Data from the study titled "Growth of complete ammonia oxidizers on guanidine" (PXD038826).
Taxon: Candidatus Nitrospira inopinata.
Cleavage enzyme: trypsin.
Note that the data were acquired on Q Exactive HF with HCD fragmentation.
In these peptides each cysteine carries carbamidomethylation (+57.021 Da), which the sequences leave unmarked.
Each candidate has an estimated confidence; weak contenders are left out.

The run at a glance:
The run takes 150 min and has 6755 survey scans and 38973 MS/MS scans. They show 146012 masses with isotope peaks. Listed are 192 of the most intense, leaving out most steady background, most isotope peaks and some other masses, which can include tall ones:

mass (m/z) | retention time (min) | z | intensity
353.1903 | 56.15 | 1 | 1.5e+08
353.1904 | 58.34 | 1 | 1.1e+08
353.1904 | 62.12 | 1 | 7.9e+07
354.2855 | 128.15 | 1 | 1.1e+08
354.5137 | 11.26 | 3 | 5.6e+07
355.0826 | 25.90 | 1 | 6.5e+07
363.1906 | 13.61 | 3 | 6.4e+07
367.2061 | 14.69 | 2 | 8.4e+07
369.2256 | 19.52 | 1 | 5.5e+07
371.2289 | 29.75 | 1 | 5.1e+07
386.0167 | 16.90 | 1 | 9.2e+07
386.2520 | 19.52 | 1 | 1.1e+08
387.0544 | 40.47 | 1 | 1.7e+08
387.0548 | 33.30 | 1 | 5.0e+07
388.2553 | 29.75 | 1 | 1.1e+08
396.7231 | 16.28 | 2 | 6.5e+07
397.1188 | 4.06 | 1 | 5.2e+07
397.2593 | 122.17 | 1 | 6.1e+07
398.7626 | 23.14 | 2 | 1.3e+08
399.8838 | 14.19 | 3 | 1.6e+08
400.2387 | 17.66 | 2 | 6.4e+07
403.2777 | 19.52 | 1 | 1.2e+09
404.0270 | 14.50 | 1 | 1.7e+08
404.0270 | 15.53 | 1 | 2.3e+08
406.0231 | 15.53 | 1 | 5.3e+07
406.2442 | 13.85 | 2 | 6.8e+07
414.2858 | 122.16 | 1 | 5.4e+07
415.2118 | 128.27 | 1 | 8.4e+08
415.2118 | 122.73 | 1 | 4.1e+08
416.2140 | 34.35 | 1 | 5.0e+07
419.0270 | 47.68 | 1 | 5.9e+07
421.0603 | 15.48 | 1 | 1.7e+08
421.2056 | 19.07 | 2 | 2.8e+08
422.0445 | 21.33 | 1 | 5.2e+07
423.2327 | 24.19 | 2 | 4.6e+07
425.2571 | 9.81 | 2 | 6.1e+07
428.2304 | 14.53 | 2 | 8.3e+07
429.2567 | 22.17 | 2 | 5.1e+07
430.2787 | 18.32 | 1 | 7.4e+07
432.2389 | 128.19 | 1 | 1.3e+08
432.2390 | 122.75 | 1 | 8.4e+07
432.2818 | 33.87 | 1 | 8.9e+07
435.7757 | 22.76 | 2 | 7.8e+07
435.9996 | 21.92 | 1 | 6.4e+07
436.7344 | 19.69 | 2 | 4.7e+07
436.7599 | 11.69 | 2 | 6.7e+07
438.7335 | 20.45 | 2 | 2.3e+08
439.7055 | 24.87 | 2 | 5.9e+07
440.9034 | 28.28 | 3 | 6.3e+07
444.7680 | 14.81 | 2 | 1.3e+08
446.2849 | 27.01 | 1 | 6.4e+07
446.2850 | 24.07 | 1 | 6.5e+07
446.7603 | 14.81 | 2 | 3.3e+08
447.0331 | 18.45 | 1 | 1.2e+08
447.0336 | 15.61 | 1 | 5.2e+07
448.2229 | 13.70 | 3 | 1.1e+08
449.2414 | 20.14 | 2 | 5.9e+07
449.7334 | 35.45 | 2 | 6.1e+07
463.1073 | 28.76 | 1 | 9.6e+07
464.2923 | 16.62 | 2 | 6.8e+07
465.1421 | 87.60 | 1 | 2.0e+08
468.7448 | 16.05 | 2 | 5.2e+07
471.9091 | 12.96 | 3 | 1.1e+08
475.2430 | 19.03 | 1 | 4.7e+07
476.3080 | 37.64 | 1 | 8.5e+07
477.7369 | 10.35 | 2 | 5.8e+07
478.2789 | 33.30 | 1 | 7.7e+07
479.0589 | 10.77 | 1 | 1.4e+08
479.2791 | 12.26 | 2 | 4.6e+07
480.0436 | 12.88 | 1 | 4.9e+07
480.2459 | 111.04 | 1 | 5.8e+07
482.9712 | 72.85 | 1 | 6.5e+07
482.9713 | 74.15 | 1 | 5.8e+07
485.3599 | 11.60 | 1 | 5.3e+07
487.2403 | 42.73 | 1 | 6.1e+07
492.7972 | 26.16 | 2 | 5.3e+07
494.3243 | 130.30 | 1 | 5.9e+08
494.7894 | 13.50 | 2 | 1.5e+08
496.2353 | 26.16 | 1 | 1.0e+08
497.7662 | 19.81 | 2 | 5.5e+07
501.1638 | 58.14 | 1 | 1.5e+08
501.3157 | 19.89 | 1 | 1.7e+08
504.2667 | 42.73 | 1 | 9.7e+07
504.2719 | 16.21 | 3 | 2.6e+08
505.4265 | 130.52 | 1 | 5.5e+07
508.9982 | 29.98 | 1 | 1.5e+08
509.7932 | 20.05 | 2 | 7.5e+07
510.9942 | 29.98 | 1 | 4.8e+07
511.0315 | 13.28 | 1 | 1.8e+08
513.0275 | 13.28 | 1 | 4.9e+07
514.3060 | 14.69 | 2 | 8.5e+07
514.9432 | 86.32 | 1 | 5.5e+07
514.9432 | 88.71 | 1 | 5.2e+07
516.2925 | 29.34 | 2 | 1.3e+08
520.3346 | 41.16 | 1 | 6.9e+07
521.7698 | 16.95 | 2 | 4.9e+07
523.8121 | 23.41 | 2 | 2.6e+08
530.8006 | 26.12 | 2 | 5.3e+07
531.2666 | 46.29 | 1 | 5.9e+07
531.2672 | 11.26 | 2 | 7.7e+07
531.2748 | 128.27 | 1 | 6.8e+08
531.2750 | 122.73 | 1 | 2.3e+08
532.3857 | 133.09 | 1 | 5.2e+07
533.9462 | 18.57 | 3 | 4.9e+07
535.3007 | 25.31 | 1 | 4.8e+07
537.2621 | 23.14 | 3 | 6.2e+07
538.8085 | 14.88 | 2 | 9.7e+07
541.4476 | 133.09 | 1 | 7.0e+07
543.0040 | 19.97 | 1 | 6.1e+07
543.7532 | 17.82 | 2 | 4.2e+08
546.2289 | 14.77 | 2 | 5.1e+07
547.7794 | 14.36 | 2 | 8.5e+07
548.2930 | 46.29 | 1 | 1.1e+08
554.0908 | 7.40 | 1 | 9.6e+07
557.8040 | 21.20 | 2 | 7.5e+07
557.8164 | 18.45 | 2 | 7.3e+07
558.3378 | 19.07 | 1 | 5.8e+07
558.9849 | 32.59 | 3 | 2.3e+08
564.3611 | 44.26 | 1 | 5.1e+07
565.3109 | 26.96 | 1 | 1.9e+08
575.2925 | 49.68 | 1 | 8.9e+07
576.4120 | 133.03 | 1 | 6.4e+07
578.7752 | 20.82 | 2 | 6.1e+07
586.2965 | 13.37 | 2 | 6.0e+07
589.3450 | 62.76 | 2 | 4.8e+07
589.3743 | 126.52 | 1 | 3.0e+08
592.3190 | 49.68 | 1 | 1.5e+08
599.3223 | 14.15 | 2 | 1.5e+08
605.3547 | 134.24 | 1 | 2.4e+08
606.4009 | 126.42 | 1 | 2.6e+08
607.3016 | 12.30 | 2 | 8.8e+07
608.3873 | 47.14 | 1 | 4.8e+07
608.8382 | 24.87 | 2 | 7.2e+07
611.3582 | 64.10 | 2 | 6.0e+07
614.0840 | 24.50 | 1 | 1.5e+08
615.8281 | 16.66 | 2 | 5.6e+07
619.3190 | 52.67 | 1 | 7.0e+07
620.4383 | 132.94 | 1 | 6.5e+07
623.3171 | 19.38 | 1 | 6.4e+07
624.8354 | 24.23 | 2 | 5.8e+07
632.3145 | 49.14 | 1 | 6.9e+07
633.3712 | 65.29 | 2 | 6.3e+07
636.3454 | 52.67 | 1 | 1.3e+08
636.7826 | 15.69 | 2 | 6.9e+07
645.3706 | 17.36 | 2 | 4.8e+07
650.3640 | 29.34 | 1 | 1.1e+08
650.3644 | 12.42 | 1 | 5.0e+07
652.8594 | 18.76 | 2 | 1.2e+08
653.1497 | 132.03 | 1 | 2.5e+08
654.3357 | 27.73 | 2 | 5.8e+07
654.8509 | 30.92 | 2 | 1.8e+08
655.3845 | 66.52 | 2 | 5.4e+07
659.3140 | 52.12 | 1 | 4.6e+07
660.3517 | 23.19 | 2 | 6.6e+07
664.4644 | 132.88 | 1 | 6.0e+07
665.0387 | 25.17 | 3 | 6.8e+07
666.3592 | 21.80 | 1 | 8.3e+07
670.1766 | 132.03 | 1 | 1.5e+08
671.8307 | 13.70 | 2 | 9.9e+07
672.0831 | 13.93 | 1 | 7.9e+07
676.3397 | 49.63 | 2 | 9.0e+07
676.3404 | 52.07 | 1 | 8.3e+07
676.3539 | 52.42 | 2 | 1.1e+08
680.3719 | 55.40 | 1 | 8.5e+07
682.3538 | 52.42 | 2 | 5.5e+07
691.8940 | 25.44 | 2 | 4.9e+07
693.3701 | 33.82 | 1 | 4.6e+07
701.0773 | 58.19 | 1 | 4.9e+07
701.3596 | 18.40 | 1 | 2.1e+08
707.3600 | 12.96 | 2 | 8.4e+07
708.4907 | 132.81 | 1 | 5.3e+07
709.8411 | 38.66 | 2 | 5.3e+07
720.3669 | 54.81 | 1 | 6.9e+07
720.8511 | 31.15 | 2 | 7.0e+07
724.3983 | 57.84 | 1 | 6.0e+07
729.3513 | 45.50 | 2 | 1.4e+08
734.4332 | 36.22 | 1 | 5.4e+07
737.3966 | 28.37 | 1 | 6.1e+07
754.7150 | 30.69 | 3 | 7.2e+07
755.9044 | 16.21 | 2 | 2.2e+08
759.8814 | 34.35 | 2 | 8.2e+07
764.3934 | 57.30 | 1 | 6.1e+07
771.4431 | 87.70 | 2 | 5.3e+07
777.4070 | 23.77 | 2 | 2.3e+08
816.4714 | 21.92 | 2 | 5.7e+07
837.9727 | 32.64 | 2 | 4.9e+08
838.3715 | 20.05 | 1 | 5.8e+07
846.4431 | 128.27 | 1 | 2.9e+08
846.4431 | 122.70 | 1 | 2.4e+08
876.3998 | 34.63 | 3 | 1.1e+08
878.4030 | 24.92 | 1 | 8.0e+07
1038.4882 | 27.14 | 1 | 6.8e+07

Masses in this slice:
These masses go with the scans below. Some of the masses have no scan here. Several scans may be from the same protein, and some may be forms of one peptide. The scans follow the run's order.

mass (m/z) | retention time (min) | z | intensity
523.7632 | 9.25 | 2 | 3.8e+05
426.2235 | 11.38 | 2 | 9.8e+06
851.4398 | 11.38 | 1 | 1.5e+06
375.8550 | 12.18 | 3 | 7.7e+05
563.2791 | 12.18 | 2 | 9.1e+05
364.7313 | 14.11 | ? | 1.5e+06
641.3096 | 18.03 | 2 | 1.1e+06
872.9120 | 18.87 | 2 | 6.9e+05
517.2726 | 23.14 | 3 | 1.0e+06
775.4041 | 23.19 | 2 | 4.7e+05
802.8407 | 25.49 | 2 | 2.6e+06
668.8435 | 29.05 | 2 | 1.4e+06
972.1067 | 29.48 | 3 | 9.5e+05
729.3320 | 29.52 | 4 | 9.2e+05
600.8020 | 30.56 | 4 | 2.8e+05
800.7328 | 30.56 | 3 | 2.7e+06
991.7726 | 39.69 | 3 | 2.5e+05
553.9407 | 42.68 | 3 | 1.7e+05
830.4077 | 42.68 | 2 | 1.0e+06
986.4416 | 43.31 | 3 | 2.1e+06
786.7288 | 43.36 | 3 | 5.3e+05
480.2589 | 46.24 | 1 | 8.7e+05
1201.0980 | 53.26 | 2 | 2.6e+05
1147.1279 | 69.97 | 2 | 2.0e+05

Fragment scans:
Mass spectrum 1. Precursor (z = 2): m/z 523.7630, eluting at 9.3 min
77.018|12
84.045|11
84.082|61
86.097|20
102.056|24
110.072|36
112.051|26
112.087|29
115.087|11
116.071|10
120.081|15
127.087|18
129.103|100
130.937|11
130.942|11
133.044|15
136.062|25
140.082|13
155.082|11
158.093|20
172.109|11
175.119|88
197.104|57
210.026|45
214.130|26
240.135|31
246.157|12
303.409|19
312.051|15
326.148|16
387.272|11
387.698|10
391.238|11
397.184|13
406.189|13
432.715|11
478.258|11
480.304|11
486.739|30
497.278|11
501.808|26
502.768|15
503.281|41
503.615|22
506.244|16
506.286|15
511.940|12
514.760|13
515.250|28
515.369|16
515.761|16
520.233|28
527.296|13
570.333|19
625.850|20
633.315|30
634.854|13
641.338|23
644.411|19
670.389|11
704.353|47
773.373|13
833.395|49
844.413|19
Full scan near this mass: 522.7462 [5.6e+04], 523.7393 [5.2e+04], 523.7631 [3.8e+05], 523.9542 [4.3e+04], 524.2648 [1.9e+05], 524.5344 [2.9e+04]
Peak labels: 175.119 -> y1+, 246.157 -> y2+, 406.189 -> y3+, 520.233 -> y4+, 633.315 -> y5+, 704.353 -> y6+, 833.395 -> y7+, 214.130 -> b2+, 527.296 -> b5+, 641.338 -> b6+, 158.093 -> y1-NH3+, 486.739 -> y8-NH3++, 197.104 -> b2-NH3+, 326.148 -> b3-NH3+, 397.184 -> b4-NH3+, 514.760 -> precursor-H2O++, 515.250 -> precursor-NH3++, 84.045 -> imm E-H2O, 86.097 -> imm L/I, 102.056 -> imm E, 112.087 -> imm R-NH3, 133.044 -> imm C(cam)
Proposed sequence: GREALNCAR
Certainty: 99%

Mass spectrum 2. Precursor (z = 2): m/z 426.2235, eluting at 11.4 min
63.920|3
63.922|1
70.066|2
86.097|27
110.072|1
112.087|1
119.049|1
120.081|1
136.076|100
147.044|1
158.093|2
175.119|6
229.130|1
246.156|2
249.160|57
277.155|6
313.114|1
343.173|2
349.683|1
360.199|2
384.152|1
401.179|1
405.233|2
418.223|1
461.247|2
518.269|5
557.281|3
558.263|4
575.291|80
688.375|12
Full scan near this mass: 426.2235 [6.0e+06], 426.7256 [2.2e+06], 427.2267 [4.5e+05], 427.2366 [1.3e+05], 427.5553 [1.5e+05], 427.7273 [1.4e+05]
Peak labels: 175.119 -> y1+, 246.156 -> y2+, 360.199 -> y3+, 461.247 -> y4+, 518.269 -> y5+, 575.291 -> y6+, 688.375 -> y7+, 277.155 -> b2+, 158.093 -> y1-NH3+, 229.130 -> y2-NH3+, 343.173 -> y3-NH3+, 557.281 -> y6-H2O+, 558.263 -> y6-NH3+, 249.160 -> a2+, 86.097 -> imm L/I, 112.087 -> imm R-NH3, 136.076 -> imm Y
Proposed sequence: YLGGTNAR
Certainty: 99%

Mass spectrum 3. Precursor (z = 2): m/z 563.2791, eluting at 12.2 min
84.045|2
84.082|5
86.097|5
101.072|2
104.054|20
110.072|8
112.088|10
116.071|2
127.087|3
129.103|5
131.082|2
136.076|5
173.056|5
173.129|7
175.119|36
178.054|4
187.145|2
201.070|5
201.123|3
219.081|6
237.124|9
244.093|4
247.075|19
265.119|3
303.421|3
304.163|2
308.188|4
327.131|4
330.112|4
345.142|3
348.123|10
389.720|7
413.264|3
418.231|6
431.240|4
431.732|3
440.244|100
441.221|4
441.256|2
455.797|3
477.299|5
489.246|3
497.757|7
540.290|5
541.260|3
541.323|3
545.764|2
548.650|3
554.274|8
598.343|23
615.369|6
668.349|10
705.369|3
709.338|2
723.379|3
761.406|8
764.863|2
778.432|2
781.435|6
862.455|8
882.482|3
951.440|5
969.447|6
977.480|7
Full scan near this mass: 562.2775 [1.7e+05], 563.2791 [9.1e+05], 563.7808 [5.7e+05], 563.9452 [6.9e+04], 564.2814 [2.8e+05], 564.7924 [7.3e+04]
Peak labels: 175.119 -> y1+, 615.369 -> y5+, 308.188 -> y5++, 778.432 -> y6+, 389.720 -> y6++, 440.244 -> y7++, 497.757 -> y8++, 247.075 -> b2+, 348.123 -> b3+, 951.440 -> b8+, 413.264 -> y3-NH3+, 541.323 -> y4-NH3+, 598.343 -> y5-NH3+, 761.406 -> y6-NH3+, 862.455 -> y7-NH3+, 431.240 -> y7-H2O++, 431.732 -> y7-NH3++, 977.480 -> y8-NH3+, 489.246 -> y8-NH3++, 330.112 -> b3-H2O+, 219.081 -> a2+, 554.274 -> precursor-H2O++, 237.124 -> TY-CO internal, 265.119 -> TY internal, 441.256 -> GQVR internal, 84.045 -> imm Q-NH3, 101.072 -> imm Q, 104.054 -> imm M, 112.088 -> imm R-NH3, 136.076 -> imm Y
Proposed sequence: MDTYGQVRR
Certainty: 99%

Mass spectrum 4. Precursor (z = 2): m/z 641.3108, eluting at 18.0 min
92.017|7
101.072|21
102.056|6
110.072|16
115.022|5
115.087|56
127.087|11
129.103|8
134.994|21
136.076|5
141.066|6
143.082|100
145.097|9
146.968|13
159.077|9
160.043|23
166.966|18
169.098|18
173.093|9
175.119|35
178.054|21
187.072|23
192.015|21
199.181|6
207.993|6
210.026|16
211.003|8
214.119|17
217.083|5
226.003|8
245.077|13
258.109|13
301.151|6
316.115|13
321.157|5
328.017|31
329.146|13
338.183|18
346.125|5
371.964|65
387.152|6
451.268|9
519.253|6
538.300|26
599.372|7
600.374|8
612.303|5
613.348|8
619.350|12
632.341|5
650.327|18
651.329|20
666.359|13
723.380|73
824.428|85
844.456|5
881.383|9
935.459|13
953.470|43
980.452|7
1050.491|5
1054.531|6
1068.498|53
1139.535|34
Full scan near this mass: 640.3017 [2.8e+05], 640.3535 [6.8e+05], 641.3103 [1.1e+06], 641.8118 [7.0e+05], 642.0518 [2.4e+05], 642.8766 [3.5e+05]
Peak labels: 175.119 -> y1+, 338.183 -> y2+, 451.268 -> y3+, 538.300 -> y4+, 666.359 -> y5+, 723.380 -> y6+, 824.428 -> y7+, 953.470 -> y8+, 1068.498 -> y9+, 1139.535 -> y10+, 143.082 -> b2+, 214.119 -> b3+, 329.146 -> b4+, 321.157 -> y2-NH3+, 935.459 -> y8-H2O+, 1050.491 -> y9-H2O+, 115.087 -> a2+, 301.151 -> a4+, 141.066 -> TG-H2O internal, 159.077 -> TG internal, 187.072 -> AD internal, 217.083 -> DE-CO internal, 245.077 -> DE internal, 258.109 -> AAD internal, 316.115 -> ADE internal, 346.125 -> DET internal, 387.152 -> AADE internal, 101.072 -> imm Q, 102.056 -> imm E, 136.076 -> imm Y
Proposed sequence: AAADETGQSLYR
Certainty: 99%

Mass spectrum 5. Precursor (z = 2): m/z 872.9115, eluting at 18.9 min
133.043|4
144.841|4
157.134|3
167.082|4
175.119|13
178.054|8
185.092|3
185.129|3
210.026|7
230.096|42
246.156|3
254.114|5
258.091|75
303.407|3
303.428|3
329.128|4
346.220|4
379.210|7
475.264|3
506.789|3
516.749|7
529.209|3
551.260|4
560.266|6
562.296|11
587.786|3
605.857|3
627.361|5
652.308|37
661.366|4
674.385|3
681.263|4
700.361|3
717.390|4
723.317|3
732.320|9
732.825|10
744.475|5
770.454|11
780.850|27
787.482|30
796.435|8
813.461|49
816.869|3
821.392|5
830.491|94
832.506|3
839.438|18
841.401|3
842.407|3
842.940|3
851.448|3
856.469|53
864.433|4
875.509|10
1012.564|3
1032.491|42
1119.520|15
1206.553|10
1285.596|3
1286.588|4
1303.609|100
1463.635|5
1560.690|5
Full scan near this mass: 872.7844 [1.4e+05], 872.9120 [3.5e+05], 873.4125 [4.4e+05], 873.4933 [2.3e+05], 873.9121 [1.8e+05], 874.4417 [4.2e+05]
Peak labels: 175.119 -> y1+, 246.156 -> y2+, 475.264 -> y4+, 562.296 -> y5+, 661.366 -> y6+, 821.392 -> y7+, 1032.491 -> y9+, 516.749 -> y9++, 1119.520 -> y10+, 560.266 -> y10++, 1206.553 -> y11+, 1303.609 -> y12+, 652.308 -> y12++, 1463.635 -> y13+, 732.320 -> y13++, 1560.690 -> y14+, 780.850 -> y14++, 185.129 -> b2+, 551.260 -> y10-H2O++, 1285.596 -> y12-H2O+, 1286.588 -> y12-NH3+, 723.317 -> y13-H2O++, 157.134 -> a2+, 329.128 -> APC internal, 529.209 -> PCPSS internal, 133.043 -> imm C(cam), 732.825 -> y13++ M+1
Proposed sequence: LAPCPSSPNCVSTQAR
Certainty: 99%

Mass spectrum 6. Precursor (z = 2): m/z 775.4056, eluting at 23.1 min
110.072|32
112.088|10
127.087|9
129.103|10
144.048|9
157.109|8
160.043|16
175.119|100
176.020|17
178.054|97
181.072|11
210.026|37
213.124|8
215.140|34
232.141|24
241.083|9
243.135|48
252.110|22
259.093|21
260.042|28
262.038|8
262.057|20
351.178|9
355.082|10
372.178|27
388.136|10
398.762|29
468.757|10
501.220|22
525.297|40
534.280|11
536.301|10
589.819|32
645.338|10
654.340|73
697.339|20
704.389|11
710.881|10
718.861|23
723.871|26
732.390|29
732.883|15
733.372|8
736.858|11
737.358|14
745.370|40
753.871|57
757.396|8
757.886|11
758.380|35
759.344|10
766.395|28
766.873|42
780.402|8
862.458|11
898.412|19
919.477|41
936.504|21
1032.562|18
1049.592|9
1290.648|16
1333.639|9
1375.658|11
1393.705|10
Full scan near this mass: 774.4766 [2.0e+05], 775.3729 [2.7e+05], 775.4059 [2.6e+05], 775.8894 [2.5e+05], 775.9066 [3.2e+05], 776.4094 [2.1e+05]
Peak labels: 175.119 -> y1+, 232.141 -> y2+, 936.504 -> y9+, 468.757 -> y9++, 1049.592 -> y10+, 525.297 -> y10++, 589.819 -> y11++, 654.340 -> y12++, 718.861 -> y13++, 243.135 -> b2+, 372.178 -> b3+, 501.220 -> b4+, 157.109 -> y1-H2O+, 534.280 -> y4-NH3+, 704.389 -> y6-NH3+, 862.458 -> y8-NH3+, 919.477 -> y9-NH3+, 1032.562 -> y10-NH3+, 1290.648 -> y12-NH3+, 645.338 -> y12-H2O++, 215.140 -> a2+, 766.395 -> precursor-H2O++, 241.083 -> EE-H2O internal, 259.093 -> EE internal, 388.136 -> EEE internal, 112.088 -> imm R-NH3
Proposed sequence: IEEELGSAAVYRGR
Certainty: 99%

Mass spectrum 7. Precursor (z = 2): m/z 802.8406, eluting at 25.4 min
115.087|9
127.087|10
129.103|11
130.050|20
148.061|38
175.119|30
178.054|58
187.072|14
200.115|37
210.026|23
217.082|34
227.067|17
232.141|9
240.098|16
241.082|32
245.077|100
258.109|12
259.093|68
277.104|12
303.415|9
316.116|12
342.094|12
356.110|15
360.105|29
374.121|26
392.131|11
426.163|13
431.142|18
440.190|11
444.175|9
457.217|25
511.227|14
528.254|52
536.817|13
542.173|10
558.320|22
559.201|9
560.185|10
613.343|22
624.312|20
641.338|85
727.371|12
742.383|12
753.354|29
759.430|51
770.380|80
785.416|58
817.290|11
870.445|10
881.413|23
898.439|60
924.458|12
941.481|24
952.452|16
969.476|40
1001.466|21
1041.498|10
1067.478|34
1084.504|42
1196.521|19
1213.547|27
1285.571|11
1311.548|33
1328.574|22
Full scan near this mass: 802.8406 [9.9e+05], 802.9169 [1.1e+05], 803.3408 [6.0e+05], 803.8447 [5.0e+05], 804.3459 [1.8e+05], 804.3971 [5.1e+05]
Peak labels: 148.061 -> y1+, 277.104 -> y2+, 392.131 -> y3+, 200.115 -> b1+, 457.217 -> b3+, 528.254 -> b4+, 641.338 -> b5+, 770.380 -> b6+, 898.439 -> b7+, 969.476 -> b8+, 1084.504 -> b9+, 1213.547 -> b10+, 1328.574 -> b11+, 130.050 -> y1-H2O+, 259.093 -> y2-H2O+, 374.121 -> y3-H2O+, 817.290 -> y7-H2O+, 440.190 -> b3-NH3+, 511.227 -> b4-NH3+, 624.312 -> b5-NH3+, 753.354 -> b6-NH3+, 881.413 -> b7-NH3+, 952.452 -> b8-NH3+, 1067.478 -> b9-NH3+, 1196.521 -> b10-NH3+, 1311.548 -> b11-NH3+, 613.343 -> a5+, 742.383 -> a6+, 870.445 -> a7+, 941.481 -> a8+, 187.072 -> AD internal, 217.082 -> DE-CO internal, 227.067 -> DE-H2O internal, 240.098 -> QE-H2O internal, 245.077 -> DE internal, 258.109 -> QE internal, 316.116 -> ADE internal, 342.094 -> DED-H2O internal, 360.105 -> DED internal, 431.142 -> ADED internal, 444.175 -> EQAD internal
Proposed sequence: (carb)-RQEALEQADEDEE
Certainty: 90%

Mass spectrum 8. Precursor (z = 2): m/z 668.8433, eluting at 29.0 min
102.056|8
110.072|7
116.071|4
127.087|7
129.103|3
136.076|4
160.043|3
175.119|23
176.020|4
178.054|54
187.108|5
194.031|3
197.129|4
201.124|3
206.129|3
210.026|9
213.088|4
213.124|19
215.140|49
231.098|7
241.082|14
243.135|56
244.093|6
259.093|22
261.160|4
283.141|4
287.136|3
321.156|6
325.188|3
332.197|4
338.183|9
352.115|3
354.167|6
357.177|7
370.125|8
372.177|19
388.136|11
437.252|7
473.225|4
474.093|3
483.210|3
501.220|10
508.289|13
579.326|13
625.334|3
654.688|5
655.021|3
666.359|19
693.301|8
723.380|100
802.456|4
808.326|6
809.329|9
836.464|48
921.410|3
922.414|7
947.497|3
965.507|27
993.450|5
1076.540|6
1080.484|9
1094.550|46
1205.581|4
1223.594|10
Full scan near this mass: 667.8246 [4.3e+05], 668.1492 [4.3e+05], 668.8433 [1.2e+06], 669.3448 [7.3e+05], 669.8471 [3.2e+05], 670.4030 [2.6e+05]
Compared with scan 6, the neutral mass is about 213.12 Da lighter. The peaks in common include scan 6's b2+, b3+, b4+ and y1+. Moved by the same mass: scan 6's y9+ to 723.380 (y7+ here), y10+ to 836.464 (y8+ here).
Peak labels: 175.119 -> y1+, 338.183 -> y2+, 437.252 -> y3+, 508.289 -> y4+, 579.326 -> y5+, 666.359 -> y6+, 723.380 -> y7+, 836.464 -> y8+, 965.507 -> y9+, 1094.550 -> y10+, 1223.594 -> y11+, 243.135 -> b2+, 372.177 -> b3+, 501.220 -> b4+, 321.156 -> y2-NH3+, 947.497 -> y9-H2O+, 1076.540 -> y10-H2O+, 1205.581 -> y11-H2O+, 354.167 -> b3-H2O+, 483.210 -> b4-H2O+, 215.140 -> a2+, 473.225 -> a4+, 231.098 -> EE-CO internal, 241.082 -> EE-H2O internal, 259.093 -> EE internal, 287.136 -> GSAA internal, 370.125 -> EEE-H2O internal, 388.136 -> EEE internal, 102.056 -> imm E, 136.076 -> imm Y
Proposed sequence: IEEELGSAAVYR
Certainty: 99%

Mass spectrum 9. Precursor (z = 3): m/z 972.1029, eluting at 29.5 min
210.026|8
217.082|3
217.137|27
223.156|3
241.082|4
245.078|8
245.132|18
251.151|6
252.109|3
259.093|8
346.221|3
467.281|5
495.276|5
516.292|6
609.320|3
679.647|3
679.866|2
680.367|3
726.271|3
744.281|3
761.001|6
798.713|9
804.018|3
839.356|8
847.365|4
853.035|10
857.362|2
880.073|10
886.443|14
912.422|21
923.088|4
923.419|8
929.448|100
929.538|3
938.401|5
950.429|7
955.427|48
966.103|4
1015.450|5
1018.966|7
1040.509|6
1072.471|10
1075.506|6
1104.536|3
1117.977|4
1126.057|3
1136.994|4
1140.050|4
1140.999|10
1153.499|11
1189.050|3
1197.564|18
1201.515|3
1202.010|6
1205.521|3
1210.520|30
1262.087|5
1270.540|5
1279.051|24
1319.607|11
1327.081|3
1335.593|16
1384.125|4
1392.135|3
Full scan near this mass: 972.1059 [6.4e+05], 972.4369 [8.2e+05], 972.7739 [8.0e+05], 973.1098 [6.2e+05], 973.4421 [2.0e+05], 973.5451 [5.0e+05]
Peak labels: 923.419 -> y15++, 1117.977 -> y18++, 1153.499 -> y19++, 1210.520 -> y20++, 1279.051 -> y21++, 853.035 -> y21+++, 1335.593 -> y22++, 1392.135 -> y23++, 245.132 -> b2+, 495.276 -> b4+, 609.320 -> b5+, 1040.509 -> b17++, 1104.536 -> b18++, 1140.050 -> b19++, 1197.564 -> b20++, 1262.087 -> b21++, 1319.607 -> b22++, 1384.125 -> b23++, 259.093 -> y2-H2O+, 1201.515 -> y20-H2O++, 1202.010 -> y20-NH3++, 1270.540 -> y21-NH3++, 1327.081 -> y22-NH3++, 1189.050 -> b20-NH3++, 217.137 -> a2+, 467.281 -> a4+, 966.103 -> precursor-H2O+++
Proposed sequence: MLLHNAMEEQRRQEALEQADEDEE
Certainty: 99%

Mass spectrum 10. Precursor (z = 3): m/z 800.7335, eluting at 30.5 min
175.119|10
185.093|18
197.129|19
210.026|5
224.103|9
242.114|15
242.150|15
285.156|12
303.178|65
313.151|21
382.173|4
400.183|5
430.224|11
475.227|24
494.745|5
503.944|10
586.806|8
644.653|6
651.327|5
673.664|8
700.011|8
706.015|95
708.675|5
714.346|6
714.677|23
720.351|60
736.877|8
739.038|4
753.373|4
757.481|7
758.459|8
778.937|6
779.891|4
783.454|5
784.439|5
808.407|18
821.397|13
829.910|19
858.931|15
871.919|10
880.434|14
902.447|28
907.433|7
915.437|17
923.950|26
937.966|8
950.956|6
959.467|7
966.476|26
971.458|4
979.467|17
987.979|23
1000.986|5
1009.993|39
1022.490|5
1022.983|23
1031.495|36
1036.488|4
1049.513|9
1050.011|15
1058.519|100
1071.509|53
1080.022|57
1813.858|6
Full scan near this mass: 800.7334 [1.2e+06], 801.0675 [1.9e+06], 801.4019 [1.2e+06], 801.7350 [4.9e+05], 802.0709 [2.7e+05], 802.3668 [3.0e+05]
Peak labels: 175.119 -> y1+, 303.178 -> y3+, 475.227 -> y5+, 430.224 -> y8++, 494.745 -> y9++, 586.806 -> y11++, 651.327 -> y12++, 736.877 -> y13++, 829.910 -> y15++, 880.434 -> y16++, 923.950 -> y17++, 959.467 -> y18++, 987.979 -> y19++, 1031.495 -> y20++, 1080.022 -> y21++, 720.351 -> y21+++, 753.373 -> y22+++, 242.150 -> b3+, 1049.513 -> b21++, 971.458 -> y9-NH3+, 821.397 -> y15-NH3++, 871.919 -> y16-NH3++, 915.437 -> y17-NH3++, 950.956 -> y18-NH3++, 979.467 -> y19-NH3++, 1022.490 -> y20-H2O++, 1022.983 -> y20-NH3++, 1071.509 -> y21-NH3++, 185.093 -> PS internal, 197.129 -> VP internal, 224.103 -> PSG-H2O internal, 242.114 -> PSG internal, 313.151 -> PSGA internal, 400.183 -> PSGAS internal, 1050.011 -> b21++ M+1
Proposed sequence: AAVPSGASTGEK(carb)EAIELRDGDAGR
Certainty: 85%

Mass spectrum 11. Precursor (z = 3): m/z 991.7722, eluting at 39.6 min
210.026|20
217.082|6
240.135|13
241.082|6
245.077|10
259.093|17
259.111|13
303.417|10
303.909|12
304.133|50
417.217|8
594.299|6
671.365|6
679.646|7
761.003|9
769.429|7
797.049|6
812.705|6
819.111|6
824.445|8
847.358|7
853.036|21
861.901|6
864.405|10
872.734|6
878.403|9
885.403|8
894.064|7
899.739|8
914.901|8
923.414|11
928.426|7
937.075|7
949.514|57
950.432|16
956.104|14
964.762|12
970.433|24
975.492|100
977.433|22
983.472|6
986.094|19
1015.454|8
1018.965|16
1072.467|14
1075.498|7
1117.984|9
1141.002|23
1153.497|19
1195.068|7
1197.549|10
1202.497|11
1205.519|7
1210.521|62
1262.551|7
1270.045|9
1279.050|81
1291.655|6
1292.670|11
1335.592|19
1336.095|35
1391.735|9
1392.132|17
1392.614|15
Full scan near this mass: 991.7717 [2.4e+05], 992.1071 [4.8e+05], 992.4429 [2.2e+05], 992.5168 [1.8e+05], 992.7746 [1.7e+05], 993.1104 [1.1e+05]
Peak labels: 923.414 -> y15++, 1117.984 -> y18++, 1153.497 -> y19++, 1210.521 -> y20++, 1279.050 -> y21++, 853.036 -> y21+++, 1335.592 -> y22++, 1392.132 -> y23++, 928.426 -> y23+++, 304.133 -> b2+, 417.217 -> b3+, 259.093 -> y2-H2O+, 914.901 -> y15-NH3++, 1270.045 -> y21-H2O++, 240.135 -> b2-CH4SO+, 970.433 -> precursor-CH4SO+++, 986.094 -> precursor-NH3+++, 1336.095 -> y22++ M+1
Proposed sequence: (carb)-M(ox)LLHNAMEEQRRQEALEQADEDEE
Certainty: 40%

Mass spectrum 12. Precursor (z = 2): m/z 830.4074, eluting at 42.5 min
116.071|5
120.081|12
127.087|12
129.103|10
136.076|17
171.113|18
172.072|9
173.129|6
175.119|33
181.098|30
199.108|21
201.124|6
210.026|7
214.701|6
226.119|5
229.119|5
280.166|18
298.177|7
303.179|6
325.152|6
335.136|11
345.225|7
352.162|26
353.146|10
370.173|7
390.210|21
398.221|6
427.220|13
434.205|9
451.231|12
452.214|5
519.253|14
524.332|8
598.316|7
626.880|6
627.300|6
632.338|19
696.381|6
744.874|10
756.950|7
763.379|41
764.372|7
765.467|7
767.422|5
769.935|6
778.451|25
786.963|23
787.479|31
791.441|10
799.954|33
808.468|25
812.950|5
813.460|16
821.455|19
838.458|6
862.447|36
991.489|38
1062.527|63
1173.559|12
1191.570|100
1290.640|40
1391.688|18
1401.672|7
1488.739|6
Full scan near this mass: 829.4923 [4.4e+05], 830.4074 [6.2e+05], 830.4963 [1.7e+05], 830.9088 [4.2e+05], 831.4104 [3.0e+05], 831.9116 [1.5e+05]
Peak labels: 175.119 -> y1+, 303.179 -> y3+, 390.210 -> y4+, 519.253 -> y5+, 632.338 -> y6+, 763.379 -> y7+, 862.447 -> y8+, 991.489 -> y9+, 1062.527 -> y10+, 1191.570 -> y11+, 1290.640 -> y12+, 1391.688 -> y13+, 1488.739 -> y14+, 744.874 -> y14++, 172.072 -> b2+, 370.173 -> b4+, 1173.559 -> y11-H2O+, 352.162 -> b4-H2O+, 353.146 -> b4-NH3+, 451.231 -> b5-H2O+, 452.214 -> b5-NH3+, 171.113 -> PT-CO internal, 173.129 -> TV-CO internal, 181.098 -> PT-H2O internal, 199.108 -> PT internal, 201.124 -> TV internal, 229.119 -> VE internal, 280.166 -> PTV-H2O internal, 298.177 -> PTV internal, 427.220 -> PTVE internal, 627.300 -> PTVEAE internal
Proposed sequence: GNPTVEAEVMLESGAR
Certainty: 99%

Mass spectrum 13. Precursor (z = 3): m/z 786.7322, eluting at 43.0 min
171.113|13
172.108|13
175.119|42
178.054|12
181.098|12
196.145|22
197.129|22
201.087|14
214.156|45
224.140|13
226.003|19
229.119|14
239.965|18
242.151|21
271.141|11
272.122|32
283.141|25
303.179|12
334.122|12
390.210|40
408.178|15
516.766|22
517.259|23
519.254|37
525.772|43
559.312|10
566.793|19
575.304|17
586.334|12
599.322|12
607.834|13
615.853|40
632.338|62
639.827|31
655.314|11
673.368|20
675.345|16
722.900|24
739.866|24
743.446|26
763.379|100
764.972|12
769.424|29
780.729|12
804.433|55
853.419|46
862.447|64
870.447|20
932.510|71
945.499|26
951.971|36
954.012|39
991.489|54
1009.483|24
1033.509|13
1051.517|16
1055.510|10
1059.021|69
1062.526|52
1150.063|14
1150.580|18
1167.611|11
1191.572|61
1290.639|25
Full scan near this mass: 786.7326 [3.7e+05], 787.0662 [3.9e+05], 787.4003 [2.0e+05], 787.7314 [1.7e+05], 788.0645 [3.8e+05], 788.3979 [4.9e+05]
Compared with scan 12, the neutral mass is about 698.37 Da heavier. Recurring here: that scan's y5+, y6+, y7+, y8+, y9+, y10+, y11+ and y12+. Moved by the same mass: that scan's b2+ to 870.447 (b8+ here).
Peak labels: 175.119 -> y1+, 303.179 -> y3+, 390.210 -> y4+, 519.254 -> y5+, 632.338 -> y6+, 763.379 -> y7+, 862.447 -> y8+, 991.489 -> y9+, 1062.526 -> y10+, 1191.572 -> y11+, 1290.639 -> y12+, 951.971 -> y18++, 1009.483 -> y19++, 1059.021 -> y20++, 242.151 -> b2+, 870.447 -> b8+, 1167.611 -> b11+, 224.140 -> b2-H2O+, 853.419 -> b8-NH3+, 1051.517 -> b10-NH3+, 525.772 -> b10-H2O++, 1150.580 -> b11-NH3+, 575.304 -> b11-H2O++, 639.827 -> b12-H2O++, 675.345 -> b13-H2O++, 739.866 -> b14-H2O++, 214.156 -> a2+, 780.729 -> precursor-H2O+++, 201.087 -> EA internal, 229.119 -> VE internal
Proposed sequence: QIVDSRGNPTVEAEVMLESGAR
Certainty: 99%

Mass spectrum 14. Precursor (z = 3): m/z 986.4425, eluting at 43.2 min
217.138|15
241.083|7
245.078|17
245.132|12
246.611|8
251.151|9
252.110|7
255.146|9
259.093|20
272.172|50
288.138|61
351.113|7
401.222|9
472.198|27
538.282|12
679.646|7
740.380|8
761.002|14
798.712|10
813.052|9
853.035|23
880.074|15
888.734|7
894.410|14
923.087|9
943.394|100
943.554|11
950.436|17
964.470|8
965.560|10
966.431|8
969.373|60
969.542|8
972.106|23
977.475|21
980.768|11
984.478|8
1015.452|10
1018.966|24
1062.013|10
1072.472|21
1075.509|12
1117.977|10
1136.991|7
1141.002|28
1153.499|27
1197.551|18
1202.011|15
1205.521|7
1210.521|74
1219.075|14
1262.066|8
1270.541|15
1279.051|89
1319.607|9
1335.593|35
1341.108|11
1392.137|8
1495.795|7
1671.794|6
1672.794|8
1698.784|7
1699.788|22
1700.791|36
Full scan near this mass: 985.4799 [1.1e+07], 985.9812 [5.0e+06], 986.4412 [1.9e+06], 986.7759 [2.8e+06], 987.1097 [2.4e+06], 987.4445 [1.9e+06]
Peak labels: 1117.977 -> y18++, 1153.499 -> y19++, 1210.521 -> y20++, 1279.051 -> y21++, 853.035 -> y21+++, 1335.593 -> y22++, 1392.137 -> y23++, 288.138 -> b2+, 401.222 -> b3+, 538.282 -> b4+, 1062.013 -> b17++, 1219.075 -> b20++, 1341.108 -> b22++, 259.093 -> y2-H2O+, 1202.011 -> y20-NH3++, 1270.541 -> y21-NH3++, 980.768 -> precursor-NH3+++
Proposed sequence: (carb)-MLLHNAMEEQRRQEALEQADEDEE
Certainty: 35%

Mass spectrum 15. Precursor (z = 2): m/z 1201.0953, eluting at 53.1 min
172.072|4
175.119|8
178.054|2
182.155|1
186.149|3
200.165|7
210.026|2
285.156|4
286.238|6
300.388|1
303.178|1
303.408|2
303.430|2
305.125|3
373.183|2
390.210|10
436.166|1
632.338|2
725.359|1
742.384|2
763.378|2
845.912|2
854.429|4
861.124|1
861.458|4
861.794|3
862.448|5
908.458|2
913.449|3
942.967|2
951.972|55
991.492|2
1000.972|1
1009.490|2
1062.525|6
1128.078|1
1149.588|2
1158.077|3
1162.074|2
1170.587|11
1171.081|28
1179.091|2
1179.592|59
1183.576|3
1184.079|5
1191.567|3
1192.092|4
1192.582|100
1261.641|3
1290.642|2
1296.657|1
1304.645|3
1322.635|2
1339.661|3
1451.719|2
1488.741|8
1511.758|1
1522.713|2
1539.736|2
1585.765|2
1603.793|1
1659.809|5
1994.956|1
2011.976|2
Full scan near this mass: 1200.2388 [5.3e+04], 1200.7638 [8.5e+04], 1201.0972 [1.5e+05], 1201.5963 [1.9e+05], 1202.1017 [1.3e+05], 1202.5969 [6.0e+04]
Relative to scan 13, this peptide measures about 43.00 Da heavier. Shared peaks include scan 13's y7+, y8+, y9+, y10+, y11+, y12+, y18++ and y19++. Shifted by that mass: scan 13's b2+ to 285.156, b8+ to 913.449.
Peak labels: 175.119 -> y1+, 303.178 -> y3+, 390.210 -> y4+, 632.338 -> y6+, 763.378 -> y7+, 862.448 -> y8+, 991.492 -> y9+, 1062.525 -> y10+, 1191.567 -> y11+, 1290.642 -> y12+, 1488.741 -> y14+, 1659.809 -> y16+, 908.458 -> y17++, 951.972 -> y18++, 1009.490 -> y19++, 172.072 -> b1+, 285.156 -> b2+, 742.384 -> b6+, 913.449 -> b8+, 1339.661 -> b12+, 1539.736 -> b14+, 2011.976 -> b18+, 373.183 -> y4-NH3+, 1585.765 -> y15-NH3+, 942.967 -> y18-H2O++, 1000.972 -> y19-NH3++, 725.359 -> b6-NH3+, 1322.635 -> b12-NH3+, 1522.713 -> b14-NH3+, 1994.956 -> b18-NH3+, 1511.758 -> a14+, 1192.092 -> precursor-H2O++, 1192.582 -> precursor-NH3++
Proposed sequence: (carb)-QIVDSRGNPTVEAEVMLESGAR
Certainty: 75%

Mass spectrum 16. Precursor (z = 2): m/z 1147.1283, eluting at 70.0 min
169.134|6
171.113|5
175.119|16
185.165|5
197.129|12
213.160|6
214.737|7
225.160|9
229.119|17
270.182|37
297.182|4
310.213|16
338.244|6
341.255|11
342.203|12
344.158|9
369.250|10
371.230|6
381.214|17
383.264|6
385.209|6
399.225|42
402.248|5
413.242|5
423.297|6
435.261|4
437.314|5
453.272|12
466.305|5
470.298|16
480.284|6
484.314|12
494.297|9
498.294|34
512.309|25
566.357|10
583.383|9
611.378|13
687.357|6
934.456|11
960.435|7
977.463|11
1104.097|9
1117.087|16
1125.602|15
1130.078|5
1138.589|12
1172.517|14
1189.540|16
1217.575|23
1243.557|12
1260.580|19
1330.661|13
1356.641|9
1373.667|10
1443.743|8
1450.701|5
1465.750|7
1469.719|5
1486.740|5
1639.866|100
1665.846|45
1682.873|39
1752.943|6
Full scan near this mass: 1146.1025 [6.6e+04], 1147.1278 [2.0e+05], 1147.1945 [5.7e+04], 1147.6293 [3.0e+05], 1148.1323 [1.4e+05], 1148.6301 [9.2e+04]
Peak labels: 175.119 -> y1+, 977.463 -> y7+, 1189.540 -> y9+, 1260.580 -> y10+, 1373.667 -> y11+, 1486.740 -> y12+, 1682.873 -> y14+, 270.182 -> b3+, 369.250 -> b4+, 498.294 -> b5+, 611.378 -> b6+, 960.435 -> y7-NH3+, 1172.517 -> y9-NH3+, 1243.557 -> y10-NH3+, 1356.641 -> y11-NH3+, 1469.719 -> y12-NH3+, 1665.846 -> y14-NH3+, 480.284 -> b5-H2O+, 341.255 -> a4+, 470.298 -> a5+, 583.383 -> a6+, 310.213 -> IPV internal, 342.203 -> LVE internal, 399.225 -> GLVE internal, 423.297 -> IPVL internal
Proposed sequence: VGLVEIPVLIAPDQK(carb)AWMDR
Certainty: 60%

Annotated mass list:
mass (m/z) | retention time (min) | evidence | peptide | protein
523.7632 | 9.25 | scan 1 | GREALNCAR | eno
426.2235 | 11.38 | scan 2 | YLGGTNAR | eno
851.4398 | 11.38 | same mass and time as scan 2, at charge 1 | YLGGTNAR | eno
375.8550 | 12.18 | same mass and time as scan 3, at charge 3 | MDTYGQVRR | Putative Aminomethyltransferase (A0A0S4KUS6)
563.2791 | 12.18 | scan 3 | MDTYGQVRR | Putative Aminomethyltransferase (A0A0S4KUS6)
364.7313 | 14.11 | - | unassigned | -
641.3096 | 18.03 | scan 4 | AAADETGQSLYR | eno
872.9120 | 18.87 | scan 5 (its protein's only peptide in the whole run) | LAPCPSSPNCVSTQAR | DUF1499 domain-containing protein (A0A0S4KSD9) (rests on one peptide)
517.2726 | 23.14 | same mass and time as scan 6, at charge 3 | IEEELGSAAVYRGR | eno
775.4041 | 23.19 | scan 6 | IEEELGSAAVYRGR | eno
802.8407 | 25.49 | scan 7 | (carb)-RQEALEQADEDEE | Uncharacterized protein (A0A0S4KXU4)
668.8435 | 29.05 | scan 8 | IEEELGSAAVYR | eno
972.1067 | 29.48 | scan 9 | MLLHNAMEEQRRQEALEQADEDEE | Uncharacterized protein (A0A0S4KXU4)
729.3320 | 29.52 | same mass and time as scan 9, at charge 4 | MLLHNAMEEQRRQEALEQADEDEE | Uncharacterized protein (A0A0S4KXU4)
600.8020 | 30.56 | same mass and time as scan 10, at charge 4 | AAVPSGASTGEK(carb)EAIELRDGDAGR | eno
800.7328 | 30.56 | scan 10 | AAVPSGASTGEK(carb)EAIELRDGDAGR | eno
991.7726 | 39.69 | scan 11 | (carb)-M(ox)LLHNAMEEQRRQEALEQADEDEE (only a guess) | Uncharacterized protein (A0A0S4KXU4), if the peptide is right
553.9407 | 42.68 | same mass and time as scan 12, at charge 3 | GNPTVEAEVMLESGAR | eno
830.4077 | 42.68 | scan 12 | GNPTVEAEVMLESGAR | eno
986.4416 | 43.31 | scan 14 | (carb)-MLLHNAMEEQRRQEALEQADEDEE (only a guess) | Uncharacterized protein (A0A0S4KXU4), if the peptide is right
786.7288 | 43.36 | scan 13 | QIVDSRGNPTVEAEVMLESGAR | eno
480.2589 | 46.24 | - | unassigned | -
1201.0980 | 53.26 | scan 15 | (carb)-QIVDSRGNPTVEAEVMLESGAR (uncertain) | eno, if the peptide is right
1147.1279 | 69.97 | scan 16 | VGLVEIPVLIAPDQK(carb)AWMDR (uncertain) | Uncharacterized protein (A0A0S4KXU4), if the peptide is right

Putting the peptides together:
- Scans 1, 2, 4, 6, 8, 10, 12 and 13: 8 peptides of Enolase (eno, A0A0S4L042, Candidatus Nitrospira). These scans cover residues 11-32, 35-58, 121-140 and 408-428 of its 428 residues. Scan 15 may belong here too.
- Scans 7 and 9: 2 peptides of Uncharacterized protein (NITINOP_1491, A0A0S4KXU4, Candidatus Nitrospira). These scans cover residues 53-76 of its 76 residues. Scans 11, 14 and 16 may belong here too.